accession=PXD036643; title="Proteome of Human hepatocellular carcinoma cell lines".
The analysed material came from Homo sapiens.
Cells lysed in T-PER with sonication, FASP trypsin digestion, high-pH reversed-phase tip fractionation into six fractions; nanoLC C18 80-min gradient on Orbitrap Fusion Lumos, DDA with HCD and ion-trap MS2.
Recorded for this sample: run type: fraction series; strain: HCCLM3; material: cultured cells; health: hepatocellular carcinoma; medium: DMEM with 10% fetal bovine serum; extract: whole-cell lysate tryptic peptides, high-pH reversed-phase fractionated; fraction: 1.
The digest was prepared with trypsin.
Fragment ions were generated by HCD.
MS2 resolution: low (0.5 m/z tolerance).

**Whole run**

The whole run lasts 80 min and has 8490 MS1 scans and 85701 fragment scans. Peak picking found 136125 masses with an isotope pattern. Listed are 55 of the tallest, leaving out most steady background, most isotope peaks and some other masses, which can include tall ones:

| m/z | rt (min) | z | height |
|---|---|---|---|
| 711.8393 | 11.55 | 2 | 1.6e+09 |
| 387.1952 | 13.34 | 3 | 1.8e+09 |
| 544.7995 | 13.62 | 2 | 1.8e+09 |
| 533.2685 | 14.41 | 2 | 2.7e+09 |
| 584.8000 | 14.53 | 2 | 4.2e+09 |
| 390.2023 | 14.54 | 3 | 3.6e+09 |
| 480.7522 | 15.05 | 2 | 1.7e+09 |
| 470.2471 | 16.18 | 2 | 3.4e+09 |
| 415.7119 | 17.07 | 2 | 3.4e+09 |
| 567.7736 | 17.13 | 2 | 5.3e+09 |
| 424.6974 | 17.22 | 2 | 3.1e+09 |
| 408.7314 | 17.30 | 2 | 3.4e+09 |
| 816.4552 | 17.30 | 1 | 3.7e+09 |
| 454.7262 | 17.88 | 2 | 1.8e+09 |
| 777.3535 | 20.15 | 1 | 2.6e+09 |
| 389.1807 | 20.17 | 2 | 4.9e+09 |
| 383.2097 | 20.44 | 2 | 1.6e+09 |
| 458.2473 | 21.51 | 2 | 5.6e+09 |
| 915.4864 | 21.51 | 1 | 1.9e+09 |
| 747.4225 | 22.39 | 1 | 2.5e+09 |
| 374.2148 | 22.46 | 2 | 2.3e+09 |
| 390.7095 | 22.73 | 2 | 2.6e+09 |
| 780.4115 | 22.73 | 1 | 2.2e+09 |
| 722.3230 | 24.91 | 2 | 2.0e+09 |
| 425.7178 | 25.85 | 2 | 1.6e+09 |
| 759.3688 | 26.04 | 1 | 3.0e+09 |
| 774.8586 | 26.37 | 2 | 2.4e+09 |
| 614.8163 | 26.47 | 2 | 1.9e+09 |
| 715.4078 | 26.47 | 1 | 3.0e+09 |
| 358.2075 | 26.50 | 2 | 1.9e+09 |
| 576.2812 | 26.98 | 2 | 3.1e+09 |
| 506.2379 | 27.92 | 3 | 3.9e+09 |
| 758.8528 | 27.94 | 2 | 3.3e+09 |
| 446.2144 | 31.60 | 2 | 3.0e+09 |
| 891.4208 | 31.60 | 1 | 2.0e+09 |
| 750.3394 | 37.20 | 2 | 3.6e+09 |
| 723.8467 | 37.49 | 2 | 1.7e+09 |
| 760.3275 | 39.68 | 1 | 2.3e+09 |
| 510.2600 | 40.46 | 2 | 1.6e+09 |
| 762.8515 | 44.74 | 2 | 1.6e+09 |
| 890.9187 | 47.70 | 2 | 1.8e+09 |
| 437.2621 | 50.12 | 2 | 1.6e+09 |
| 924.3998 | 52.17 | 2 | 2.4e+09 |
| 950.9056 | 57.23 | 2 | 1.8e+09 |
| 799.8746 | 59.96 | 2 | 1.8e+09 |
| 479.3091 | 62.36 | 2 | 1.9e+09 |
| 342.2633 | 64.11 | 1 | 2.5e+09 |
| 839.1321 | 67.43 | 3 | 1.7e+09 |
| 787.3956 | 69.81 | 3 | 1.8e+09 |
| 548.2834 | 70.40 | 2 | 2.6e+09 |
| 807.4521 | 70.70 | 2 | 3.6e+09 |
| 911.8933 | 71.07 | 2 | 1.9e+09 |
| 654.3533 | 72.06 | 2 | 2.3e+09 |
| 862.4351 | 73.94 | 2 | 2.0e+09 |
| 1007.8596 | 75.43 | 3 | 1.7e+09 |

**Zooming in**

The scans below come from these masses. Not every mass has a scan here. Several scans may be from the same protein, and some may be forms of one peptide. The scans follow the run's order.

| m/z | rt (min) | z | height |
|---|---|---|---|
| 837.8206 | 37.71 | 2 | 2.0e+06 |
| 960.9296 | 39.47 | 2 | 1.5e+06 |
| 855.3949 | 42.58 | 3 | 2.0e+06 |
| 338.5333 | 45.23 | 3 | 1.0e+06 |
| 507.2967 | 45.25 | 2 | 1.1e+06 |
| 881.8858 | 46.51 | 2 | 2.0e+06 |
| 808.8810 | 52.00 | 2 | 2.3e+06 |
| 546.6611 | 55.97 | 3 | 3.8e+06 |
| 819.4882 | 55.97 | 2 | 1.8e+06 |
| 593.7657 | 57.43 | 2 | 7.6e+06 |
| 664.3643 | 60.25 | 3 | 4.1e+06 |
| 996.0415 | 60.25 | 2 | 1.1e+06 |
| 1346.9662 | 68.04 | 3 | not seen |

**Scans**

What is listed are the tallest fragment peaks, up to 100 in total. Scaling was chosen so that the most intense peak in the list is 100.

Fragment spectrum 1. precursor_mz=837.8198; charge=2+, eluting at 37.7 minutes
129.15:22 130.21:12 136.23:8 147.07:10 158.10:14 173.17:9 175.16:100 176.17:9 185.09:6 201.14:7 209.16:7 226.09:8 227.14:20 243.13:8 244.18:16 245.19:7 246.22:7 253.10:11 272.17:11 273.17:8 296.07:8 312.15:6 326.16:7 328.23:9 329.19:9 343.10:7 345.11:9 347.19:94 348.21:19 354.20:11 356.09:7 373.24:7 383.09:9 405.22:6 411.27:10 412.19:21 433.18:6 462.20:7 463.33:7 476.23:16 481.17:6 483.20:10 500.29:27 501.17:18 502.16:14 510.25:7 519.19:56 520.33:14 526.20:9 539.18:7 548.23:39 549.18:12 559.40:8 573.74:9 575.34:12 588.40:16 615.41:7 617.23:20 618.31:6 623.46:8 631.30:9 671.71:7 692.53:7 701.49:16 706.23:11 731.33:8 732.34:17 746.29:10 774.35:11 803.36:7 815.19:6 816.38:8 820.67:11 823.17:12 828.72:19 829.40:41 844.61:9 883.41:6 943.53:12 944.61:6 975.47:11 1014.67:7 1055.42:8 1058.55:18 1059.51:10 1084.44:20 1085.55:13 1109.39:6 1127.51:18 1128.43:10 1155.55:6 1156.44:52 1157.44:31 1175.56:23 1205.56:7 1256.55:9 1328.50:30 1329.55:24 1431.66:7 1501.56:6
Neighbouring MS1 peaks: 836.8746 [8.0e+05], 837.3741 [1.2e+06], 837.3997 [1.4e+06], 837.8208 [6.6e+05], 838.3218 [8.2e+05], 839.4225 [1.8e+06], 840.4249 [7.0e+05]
Sequence: SGEHDFGAAFDGDGDR + a sodium ion in place of a proton (+21.982 Da) (site open)
Confidence: probable
Source protein: Phosphoglucomutase-1 (PGM1, P36871)
Peaks accounted for: [(175.16, "y1"), (347.19, "y3"), (519.19, "y5"), (1156.44, "b11"), (548.23, "b5"), (1157.44, "b11 iso1"), (1328.50, "b13"), (1329.55, "b13 iso1"), (412.19, "b8(2+)"), (617.23, "y6-NH3"), (828.72, "precursor-H2O(2+)"), (1127.51, "y11"), (158.10, "y1-NH3"), (520.33, "y5 iso1"), (823.17, "b8"), (549.18, "b5 iso1"), (272.17, "y2-H2O"), (1128.43, "y11 iso1"), (296.07, "b3"), (462.20, "y4"), (1109.39, "y11-H2O"), (405.22, "a4"), (618.31, "y6-NH3 iso1"), (433.18, "b4")]

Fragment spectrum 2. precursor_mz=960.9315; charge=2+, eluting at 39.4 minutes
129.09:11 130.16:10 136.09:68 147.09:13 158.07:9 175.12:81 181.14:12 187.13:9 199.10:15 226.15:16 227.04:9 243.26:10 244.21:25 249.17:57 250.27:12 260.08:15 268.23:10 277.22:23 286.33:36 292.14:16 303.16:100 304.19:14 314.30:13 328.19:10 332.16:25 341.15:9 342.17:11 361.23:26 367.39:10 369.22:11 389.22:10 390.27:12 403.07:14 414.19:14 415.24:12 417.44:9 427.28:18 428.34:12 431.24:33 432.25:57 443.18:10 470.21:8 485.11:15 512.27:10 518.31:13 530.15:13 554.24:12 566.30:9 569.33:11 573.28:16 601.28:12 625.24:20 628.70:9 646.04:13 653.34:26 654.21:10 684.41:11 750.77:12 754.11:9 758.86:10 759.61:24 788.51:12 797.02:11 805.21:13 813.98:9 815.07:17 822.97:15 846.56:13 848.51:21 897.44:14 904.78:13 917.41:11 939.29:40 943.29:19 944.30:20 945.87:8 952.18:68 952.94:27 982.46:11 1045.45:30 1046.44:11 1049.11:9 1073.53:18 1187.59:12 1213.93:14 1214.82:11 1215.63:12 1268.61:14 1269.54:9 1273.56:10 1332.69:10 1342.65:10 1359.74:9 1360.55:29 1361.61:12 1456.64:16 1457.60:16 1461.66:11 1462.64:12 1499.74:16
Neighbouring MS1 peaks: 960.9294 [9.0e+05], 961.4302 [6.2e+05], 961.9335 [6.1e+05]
Sequence: LYQPEYQEVSTEEQR plus a sodium ion in place of a proton (+21.982 Da), site not determined
Confidence: probable
Source protein: Hypoxia up-regulated protein 1 (HYOU1, Q9Y4L1)
Peaks accounted for: [(303.16, "y2"), (175.12, "y1"), (952.18, "precursor-H2O(2+)"), (136.09, "imm(Y)"), (432.25, "y3"), (249.17, "a2"), (1045.45, "a8"), (1360.55, "b11"), (653.34, "b5"), (277.22, "b2"), (848.51, "y7"), (625.24, "a5"), (1073.53, "b8"), (822.97, "y13(2+)"), (414.19, "y3-H2O"), (1268.61, "y10"), (1361.61, "b11 iso1"), (1342.65, "b11-H2O"), (758.86, "y12(2+)"), (654.21, "b5 iso1"), (158.07, "y1-NH3"), (1269.54, "y10 iso1")]

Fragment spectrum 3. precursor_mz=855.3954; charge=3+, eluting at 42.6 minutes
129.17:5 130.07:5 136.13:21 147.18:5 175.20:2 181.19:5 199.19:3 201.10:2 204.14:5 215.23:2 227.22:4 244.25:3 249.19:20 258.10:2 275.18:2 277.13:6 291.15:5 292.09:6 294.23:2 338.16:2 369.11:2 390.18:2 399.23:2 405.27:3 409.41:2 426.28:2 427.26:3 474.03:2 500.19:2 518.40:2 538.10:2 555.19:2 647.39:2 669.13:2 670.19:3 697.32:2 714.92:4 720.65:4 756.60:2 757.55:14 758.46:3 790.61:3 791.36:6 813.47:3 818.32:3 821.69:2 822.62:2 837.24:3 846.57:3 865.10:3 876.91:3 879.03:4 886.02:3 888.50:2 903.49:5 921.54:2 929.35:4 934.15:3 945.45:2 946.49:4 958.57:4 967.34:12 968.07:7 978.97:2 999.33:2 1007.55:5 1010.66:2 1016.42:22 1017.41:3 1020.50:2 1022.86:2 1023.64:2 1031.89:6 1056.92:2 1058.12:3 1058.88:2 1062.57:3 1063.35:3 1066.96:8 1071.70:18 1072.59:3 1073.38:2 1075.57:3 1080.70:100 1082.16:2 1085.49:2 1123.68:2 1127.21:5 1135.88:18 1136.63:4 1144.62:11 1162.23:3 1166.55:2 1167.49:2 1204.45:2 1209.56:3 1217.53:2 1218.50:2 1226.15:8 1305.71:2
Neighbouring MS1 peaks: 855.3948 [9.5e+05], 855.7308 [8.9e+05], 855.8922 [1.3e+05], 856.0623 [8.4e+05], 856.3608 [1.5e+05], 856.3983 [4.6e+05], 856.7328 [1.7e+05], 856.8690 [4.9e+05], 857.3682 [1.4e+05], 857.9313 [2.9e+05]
Compared with scan 2, the neutral mass is about 643.32 Da heavier. Shared peaks include scan 2's b2. Moved by the same mass, divided by the ion's charge: that scan's y1 to 818.32 (y7 here), y2 to 946.49 (y8 here), y3 to 1075.57 (y9 here), y12(2+) to 1080.70 (y18(2+) here), y13(2+) to 1144.62 (y19(2+) here).
Sequence: LYQPEYQEVSTEEQREEISGK, carrying a sodium ion in place of a proton (+21.982 Da) at an undetermined site
Confidence: probable
Source protein: Hypoxia up-regulated protein 1 (HYOU1, Q9Y4L1)
Peaks accounted for: [(1080.70, "y18(2+)"), (1016.42, "b16(2+)"), (136.13, "imm(Y)"), (249.19, "a2"), (1071.70, "y18-H2O(2+)"), (1135.88, "y19-H2O(2+) or y19-NH3(2+)"), (757.55, "y19-H2O(3+)"), (967.34, "y16(2+)"), (1144.62, "y19(2+)"), (1226.15, "y20(2+)"), (277.13, "b2"), (147.18, "y1"), (291.15, "y3"), (204.14, "y2"), (946.49, "y8"), (818.32, "y7"), (886.02, "y15(2+)"), (1209.56, "b20(2+)"), (405.27, "b3"), (1075.57, "y9"), (1305.71, "y11")]

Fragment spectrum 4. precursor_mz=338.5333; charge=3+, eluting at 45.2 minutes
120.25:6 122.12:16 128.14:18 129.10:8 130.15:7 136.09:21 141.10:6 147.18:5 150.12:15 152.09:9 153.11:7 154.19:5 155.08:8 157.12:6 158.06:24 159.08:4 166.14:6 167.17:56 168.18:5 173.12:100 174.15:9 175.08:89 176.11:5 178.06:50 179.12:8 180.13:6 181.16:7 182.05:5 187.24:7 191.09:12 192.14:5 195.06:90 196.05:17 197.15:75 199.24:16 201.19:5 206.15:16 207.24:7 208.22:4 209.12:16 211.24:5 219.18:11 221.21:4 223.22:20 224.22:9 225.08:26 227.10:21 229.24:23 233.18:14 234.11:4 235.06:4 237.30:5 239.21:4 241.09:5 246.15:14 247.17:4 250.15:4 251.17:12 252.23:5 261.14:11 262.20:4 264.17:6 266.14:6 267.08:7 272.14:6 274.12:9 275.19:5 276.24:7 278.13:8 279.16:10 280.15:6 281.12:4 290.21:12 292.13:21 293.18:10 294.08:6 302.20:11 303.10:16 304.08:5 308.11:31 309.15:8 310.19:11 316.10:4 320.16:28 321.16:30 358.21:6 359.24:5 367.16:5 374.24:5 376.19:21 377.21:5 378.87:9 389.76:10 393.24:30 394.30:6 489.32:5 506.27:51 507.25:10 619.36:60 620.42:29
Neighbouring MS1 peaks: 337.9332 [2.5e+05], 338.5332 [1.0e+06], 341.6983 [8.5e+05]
Sequence: SIGHLIFAR
Confidence: confident
Source protein: Cytosolic phospholipase A2 gamma (PLA2G4C, Q9UP65)
Peaks accounted for: [(173.12, "a2"), (175.08, "y1"), (197.15, "y3(2+)"), (619.36, "y5"), (506.27, "y4"), (393.24, "y3"), (620.42, "y5 iso1"), (246.15, "y2"), (310.19, "y5(2+)"), (507.25, "y4 iso1"), (378.87, "y6(2+)"), (394.30, "y3 iso1"), (201.19, "b2")]

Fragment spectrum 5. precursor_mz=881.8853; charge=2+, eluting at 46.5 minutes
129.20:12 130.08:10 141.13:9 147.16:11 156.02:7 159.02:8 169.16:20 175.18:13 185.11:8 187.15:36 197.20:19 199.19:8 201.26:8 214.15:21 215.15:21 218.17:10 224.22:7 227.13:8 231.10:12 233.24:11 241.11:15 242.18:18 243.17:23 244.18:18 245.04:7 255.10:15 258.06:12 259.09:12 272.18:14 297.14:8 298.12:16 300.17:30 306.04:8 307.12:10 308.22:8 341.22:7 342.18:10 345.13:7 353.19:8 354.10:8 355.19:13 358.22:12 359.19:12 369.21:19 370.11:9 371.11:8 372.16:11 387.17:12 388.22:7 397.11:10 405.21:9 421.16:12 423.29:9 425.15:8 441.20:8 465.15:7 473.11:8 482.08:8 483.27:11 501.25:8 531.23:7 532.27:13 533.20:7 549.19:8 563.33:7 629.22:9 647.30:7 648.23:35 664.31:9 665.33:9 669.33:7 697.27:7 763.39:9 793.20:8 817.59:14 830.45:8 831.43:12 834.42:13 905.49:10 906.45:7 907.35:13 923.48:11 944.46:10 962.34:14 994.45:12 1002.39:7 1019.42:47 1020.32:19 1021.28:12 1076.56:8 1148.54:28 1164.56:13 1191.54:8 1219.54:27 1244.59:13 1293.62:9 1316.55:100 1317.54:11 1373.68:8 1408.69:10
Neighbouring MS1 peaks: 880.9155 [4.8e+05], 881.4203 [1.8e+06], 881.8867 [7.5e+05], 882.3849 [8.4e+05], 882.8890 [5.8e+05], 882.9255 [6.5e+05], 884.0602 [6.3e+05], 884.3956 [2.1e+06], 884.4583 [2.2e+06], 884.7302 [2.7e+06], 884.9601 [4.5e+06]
Sequence: DALFPAEGGAADC(cam)ESPR
Confidence: confident
Source protein: WASP homolog-associated protein with actin, membranes and microtubules (WHAMM, Q8TF30)
Peaks accounted for: [(1316.55, "y13"), (1019.42, "y10"), (187.15, "b2"), (648.23, "y5"), (300.17, "b3"), (1148.54, "y11"), (1219.54, "y12"), (169.16, "b2-H2O"), (1020.32, "y10 iso1"), (272.18, "y2 or a3"), (962.34, "y9"), (834.42, "y7"), (175.18, "y1"), (359.19, "y3"), (1317.54, "y13 iso1"), (905.49, "y8"), (342.18, "y3-NH3"), (763.39, "y6"), (159.02, "a2"), (830.45, "a9"), (1002.39, "y10-NH3"), (906.45, "y8 iso1"), (341.22, "y3-H2O")]

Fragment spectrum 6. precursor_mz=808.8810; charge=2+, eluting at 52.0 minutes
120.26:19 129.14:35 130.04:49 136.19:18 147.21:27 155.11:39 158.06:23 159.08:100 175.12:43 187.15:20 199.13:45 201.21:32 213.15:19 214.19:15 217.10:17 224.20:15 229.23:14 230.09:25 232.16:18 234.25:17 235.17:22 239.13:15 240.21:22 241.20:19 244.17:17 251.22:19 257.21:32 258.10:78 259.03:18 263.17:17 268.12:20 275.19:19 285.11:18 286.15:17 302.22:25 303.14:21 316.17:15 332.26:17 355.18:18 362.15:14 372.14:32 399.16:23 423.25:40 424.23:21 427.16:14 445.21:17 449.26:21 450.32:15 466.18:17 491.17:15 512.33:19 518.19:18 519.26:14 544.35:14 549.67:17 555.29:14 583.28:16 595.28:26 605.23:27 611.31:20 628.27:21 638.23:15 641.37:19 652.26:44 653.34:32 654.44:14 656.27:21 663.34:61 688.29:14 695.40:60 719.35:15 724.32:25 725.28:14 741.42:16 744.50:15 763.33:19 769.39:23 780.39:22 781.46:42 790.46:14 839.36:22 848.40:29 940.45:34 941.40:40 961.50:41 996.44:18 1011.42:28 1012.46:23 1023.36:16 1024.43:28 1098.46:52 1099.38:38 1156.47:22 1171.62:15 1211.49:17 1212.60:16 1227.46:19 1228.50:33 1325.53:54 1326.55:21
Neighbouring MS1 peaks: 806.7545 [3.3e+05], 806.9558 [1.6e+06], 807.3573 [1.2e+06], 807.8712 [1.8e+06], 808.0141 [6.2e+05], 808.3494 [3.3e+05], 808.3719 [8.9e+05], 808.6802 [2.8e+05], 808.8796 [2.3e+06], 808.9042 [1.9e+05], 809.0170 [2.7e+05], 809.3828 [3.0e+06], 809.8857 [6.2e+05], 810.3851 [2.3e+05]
Sequence: WANFHLENSGWQK
Confidence: confident
Source protein: Plastin-3 (PLS3, P13797)
Peaks accounted for: [(258.10, "b2"), (1325.53, "b11-NH3"), (1098.46, "y9"), (130.04, "y1-NH3"), (961.50, "y8"), (129.14, "y1-H2O"), (257.21, "y2-H2O"), (372.14, "b3"), (848.40, "y7"), (147.21, "y1"), (605.23, "y5"), (230.09, "a2"), (769.39, "b6"), (1156.47, "b10"), (656.27, "b5"), (1326.55, "b11-NH3 iso1"), (628.27, "a5"), (275.19, "y2"), (518.19, "y4"), (355.18, "b3-NH3"), (719.35, "y6"), (491.17, "a4"), (638.23, "b5-H2O"), (519.26, "b4")]

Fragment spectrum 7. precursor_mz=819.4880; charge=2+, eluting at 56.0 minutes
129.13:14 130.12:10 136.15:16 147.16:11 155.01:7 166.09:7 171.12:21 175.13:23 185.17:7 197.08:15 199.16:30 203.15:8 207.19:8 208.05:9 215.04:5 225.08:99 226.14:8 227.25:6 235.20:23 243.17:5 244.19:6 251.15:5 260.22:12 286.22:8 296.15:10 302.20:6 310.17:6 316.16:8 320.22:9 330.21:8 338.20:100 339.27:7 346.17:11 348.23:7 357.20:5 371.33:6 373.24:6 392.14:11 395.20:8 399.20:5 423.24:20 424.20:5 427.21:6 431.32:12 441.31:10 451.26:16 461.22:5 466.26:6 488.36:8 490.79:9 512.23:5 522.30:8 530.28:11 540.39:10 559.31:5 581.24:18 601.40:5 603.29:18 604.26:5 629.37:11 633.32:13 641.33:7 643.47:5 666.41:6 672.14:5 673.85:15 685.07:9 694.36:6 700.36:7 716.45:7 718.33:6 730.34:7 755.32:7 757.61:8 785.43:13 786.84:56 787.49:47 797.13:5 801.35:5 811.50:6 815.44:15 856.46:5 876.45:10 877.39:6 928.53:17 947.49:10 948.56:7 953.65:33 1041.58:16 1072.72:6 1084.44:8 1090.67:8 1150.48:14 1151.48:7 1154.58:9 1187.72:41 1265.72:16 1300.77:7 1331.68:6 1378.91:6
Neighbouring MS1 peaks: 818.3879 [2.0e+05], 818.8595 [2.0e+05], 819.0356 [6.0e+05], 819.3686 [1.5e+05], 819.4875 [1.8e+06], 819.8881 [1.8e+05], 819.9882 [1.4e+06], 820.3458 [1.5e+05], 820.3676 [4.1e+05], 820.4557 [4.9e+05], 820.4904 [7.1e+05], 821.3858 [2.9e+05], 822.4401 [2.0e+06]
Sequence: SHILPHPVVVADLLK
Confidence: confident
Source protein: Nucleolar pre-ribosomal-associated protein 1 (URB1, O60287)
Peaks accounted for: [(338.20, "b3"), (225.08, "b2"), (1187.72, "y11"), (953.65, "y9"), (423.24, "a4"), (1265.72, "b12"), (451.26, "b4"), (197.08, "a2"), (129.13, "y1-H2O"), (633.32, "b12(2+)"), (260.22, "y2"), (147.16, "y1"), (530.28, "b5-H2O"), (441.31, "b8(2+)"), (540.39, "b10(2+)"), (320.22, "b3-H2O"), (208.05, "b2-NH3"), (490.79, "b9(2+)"), (757.61, "y7"), (1090.67, "y10"), (207.19, "b2-H2O"), (488.36, "y4"), (1300.77, "y12"), (641.33, "y6-NH3"), (1378.91, "b13"), (373.24, "y3"), (310.17, "a3"), (1072.72, "y10-H2O"), (856.46, "y8"), (559.31, "y5"), (243.17, "y2-NH3")]

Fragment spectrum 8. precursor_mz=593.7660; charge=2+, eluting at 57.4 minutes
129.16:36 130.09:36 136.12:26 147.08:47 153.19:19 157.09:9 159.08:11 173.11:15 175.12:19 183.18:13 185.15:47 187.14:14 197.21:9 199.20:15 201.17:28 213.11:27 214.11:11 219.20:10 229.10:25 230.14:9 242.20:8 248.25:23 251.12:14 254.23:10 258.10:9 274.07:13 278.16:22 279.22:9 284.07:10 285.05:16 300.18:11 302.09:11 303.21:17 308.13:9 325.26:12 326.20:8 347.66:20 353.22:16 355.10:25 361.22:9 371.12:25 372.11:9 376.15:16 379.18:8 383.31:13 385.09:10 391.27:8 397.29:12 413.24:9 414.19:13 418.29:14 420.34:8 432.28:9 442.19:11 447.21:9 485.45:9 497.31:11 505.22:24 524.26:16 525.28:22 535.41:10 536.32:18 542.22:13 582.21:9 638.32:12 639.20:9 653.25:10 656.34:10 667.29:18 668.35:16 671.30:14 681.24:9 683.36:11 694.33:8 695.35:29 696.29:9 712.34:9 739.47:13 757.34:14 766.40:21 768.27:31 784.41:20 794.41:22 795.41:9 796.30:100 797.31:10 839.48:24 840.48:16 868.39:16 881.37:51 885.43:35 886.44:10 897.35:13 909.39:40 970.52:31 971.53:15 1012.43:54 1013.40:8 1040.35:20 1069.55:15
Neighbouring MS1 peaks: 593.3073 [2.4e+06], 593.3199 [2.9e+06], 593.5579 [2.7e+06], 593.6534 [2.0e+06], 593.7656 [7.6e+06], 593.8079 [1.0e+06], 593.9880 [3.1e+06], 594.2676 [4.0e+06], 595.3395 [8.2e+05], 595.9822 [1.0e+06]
Sequence: DGETLEELMK, carrying a sodium ion in place of a proton (+21.982 Da) at an undetermined site
Confidence: probable
Source protein: Plastin-3 (PLS3, P13797)
Peaks accounted for: [(796.30, "b7"), (147.08, "y1"), (909.39, "b8"), (130.09, "y1-NH3"), (129.16, "y1-H2O"), (885.43, "y7"), (525.28, "y4-NH3"), (278.16, "y2"), (766.40, "y6-H2O"), (1040.35, "b9"), (784.41, "y6"), (524.26, "y4-H2O"), (868.39, "y7-NH3"), (173.11, "b2"), (671.30, "y5"), (542.22, "y4"), (274.07, "a3"), (302.09, "b3"), (385.09, "b4-H2O"), (284.07, "b3-H2O"), (653.25, "y5-H2O"), (797.31, "b7 iso1"), (886.44, "y7 iso1"), (391.27, "y3")]

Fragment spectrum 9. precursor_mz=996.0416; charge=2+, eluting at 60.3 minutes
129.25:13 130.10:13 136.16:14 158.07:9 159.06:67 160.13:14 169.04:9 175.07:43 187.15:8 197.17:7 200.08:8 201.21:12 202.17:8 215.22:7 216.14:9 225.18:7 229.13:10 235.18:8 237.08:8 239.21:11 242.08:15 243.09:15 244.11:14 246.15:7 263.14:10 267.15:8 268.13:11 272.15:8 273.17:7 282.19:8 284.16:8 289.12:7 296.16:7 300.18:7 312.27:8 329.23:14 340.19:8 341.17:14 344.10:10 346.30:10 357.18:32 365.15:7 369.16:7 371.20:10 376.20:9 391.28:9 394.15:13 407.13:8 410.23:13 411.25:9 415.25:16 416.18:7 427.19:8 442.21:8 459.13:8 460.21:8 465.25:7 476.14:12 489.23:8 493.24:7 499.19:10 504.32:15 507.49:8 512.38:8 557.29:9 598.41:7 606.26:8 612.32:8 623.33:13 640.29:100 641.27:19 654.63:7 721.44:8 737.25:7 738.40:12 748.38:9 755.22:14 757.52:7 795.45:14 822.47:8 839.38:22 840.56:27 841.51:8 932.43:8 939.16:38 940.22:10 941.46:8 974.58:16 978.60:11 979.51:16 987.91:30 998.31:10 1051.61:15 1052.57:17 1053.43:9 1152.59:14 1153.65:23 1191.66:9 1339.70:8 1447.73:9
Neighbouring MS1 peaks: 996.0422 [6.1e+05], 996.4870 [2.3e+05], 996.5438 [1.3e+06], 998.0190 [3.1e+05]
Sequence: DIWLGAQRPDTLLTHVR
Confidence: confident
Source protein: Nucleolar pre-ribosomal-associated protein 1 (URB1, O60287)
Peaks accounted for: [(159.06, "imm(W)"), (175.07, "y1"), (987.91, "precursor-NH3(2+)"), (839.38, "y7"), (415.25, "b3"), (1051.61, "y9"), (1152.59, "b10"), (738.40, "y6"), (201.21, "a2"), (229.13, "b2"), (411.25, "y3"), (557.29, "a5"), (158.07, "y1-NH3"), (822.47, "y7-NH3"), (512.38, "y4"), (721.44, "y6-NH3")]

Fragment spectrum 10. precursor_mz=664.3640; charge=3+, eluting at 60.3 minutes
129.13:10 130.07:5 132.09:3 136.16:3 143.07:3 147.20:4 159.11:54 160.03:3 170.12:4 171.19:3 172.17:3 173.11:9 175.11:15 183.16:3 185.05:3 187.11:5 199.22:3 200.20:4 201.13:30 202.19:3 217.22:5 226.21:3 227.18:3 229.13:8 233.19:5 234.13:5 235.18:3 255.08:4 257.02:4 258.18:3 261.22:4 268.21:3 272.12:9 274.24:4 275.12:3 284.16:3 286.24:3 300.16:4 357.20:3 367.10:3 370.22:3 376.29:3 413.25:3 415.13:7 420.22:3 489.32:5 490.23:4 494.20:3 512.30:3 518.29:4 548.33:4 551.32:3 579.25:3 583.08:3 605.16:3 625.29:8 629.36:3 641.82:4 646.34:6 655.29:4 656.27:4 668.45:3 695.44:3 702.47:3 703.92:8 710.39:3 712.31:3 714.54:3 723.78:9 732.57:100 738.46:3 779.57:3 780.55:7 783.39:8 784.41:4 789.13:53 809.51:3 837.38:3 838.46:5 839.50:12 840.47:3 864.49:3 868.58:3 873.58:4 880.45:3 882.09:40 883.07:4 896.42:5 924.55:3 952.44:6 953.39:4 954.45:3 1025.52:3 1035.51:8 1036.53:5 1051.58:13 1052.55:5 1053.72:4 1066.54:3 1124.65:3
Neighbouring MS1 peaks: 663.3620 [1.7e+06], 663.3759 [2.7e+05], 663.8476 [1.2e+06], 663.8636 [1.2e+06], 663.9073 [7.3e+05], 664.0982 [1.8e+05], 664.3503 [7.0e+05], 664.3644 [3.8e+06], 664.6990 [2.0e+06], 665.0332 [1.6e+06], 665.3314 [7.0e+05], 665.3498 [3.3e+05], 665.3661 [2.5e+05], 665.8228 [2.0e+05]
The same neutral mass as scan 9, at another charge and at about the same time. The peaks in common include that scan's b2, b3, y1, y4, y6, y7 and y9.
Sequence: DIWLGAQRPDTLLTHVR
Confidence: confident
Source protein: Nucleolar pre-ribosomal-associated protein 1 (URB1, O60287)
Peaks accounted for: [(732.57, "y13(2+)"), (159.11, "imm(W)"), (789.13, "y14(2+)"), (882.09, "y15(2+)"), (201.13, "a2"), (175.11, "y1"), (1051.58, "y9"), (839.50, "y7"), (723.78, "y13-H2O(2+) or y13-NH3(2+)"), (625.29, "y5"), (703.92, "y12(2+)"), (229.13, "b2"), (415.13, "b3"), (1052.55, "y9 iso1"), (274.24, "y2"), (512.30, "y4"), (738.46, "y6"), (840.47, "y7 iso1")]

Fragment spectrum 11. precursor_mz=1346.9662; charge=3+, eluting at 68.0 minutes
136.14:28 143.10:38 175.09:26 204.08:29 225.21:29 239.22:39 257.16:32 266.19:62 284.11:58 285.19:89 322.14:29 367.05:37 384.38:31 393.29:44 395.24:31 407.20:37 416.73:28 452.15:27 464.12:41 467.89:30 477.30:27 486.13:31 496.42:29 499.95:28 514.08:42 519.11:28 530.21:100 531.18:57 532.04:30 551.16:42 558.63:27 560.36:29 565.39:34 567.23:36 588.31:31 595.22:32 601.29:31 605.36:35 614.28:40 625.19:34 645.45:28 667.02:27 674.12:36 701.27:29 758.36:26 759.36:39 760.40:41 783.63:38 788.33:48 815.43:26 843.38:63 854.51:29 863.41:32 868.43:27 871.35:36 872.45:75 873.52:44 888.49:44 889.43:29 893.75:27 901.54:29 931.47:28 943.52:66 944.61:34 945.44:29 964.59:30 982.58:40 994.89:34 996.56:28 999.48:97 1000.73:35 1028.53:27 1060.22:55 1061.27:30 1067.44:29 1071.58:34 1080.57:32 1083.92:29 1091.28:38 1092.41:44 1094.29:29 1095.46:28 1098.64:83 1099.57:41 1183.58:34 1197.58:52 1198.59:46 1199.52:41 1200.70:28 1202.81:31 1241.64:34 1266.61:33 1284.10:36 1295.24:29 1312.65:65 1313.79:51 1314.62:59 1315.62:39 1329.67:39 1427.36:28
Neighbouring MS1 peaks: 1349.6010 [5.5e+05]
Sequence: no reliable match

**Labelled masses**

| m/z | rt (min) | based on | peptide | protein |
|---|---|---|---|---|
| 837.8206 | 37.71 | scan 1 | SGEHDFGAAFDGDGDR and a sodium ion in place of a proton (+21.982 Da), position not fixed by the fragments | PGM1 |
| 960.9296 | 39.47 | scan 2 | LYQPEYQEVSTEEQR with a sodium ion in place of a proton (+21.982 Da); the site is not settled | HYOU1 |
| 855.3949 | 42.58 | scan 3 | LYQPEYQEVSTEEQREEISGK with a sodium ion in place of a proton (+21.982 Da) (unlocalised) | HYOU1 |
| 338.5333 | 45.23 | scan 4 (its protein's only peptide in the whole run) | SIGHLIFAR | PLA2G4C (rests on one peptide) |
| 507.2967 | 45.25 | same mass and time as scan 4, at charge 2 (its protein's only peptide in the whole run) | SIGHLIFAR | PLA2G4C (rests on one peptide) |
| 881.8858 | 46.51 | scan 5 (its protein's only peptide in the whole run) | DALFPAEGGAADC(cam)ESPR | WHAMM (rests on one peptide) |
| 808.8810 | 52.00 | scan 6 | WANFHLENSGWQK | PLS3 |
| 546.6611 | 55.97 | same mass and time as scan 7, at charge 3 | SHILPHPVVVADLLK | URB1 |
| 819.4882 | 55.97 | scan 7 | SHILPHPVVVADLLK | URB1 |
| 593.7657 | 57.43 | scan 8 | DGETLEELMK + a sodium ion in place of a proton (+21.982 Da) (site open) | PLS3 |
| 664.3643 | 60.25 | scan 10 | DIWLGAQRPDTLLTHVR | URB1 |
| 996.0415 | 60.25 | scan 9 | DIWLGAQRPDTLLTHVR | URB1 |
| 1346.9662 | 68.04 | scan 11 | unassigned | - |

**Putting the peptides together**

- Scans 2 and 3: 2 peptides of Hypoxia up-regulated protein 1 (HYOU1, Q9Y4L1). These scans cover residues 754-774 of its 999 residues.
- Scans 6 and 8: 2 peptides of Plastin-3 (PLS3, P13797). These scans cover residues 257-266 and 276-288 of its 630 residues.
- Scans 7, 9 and 10: 2 peptides of Nucleolar pre-ribosomal-associated protein 1 (URB1, O60287). These scans cover residues 2127-2141 and 2224-2240 of its 2271 residues.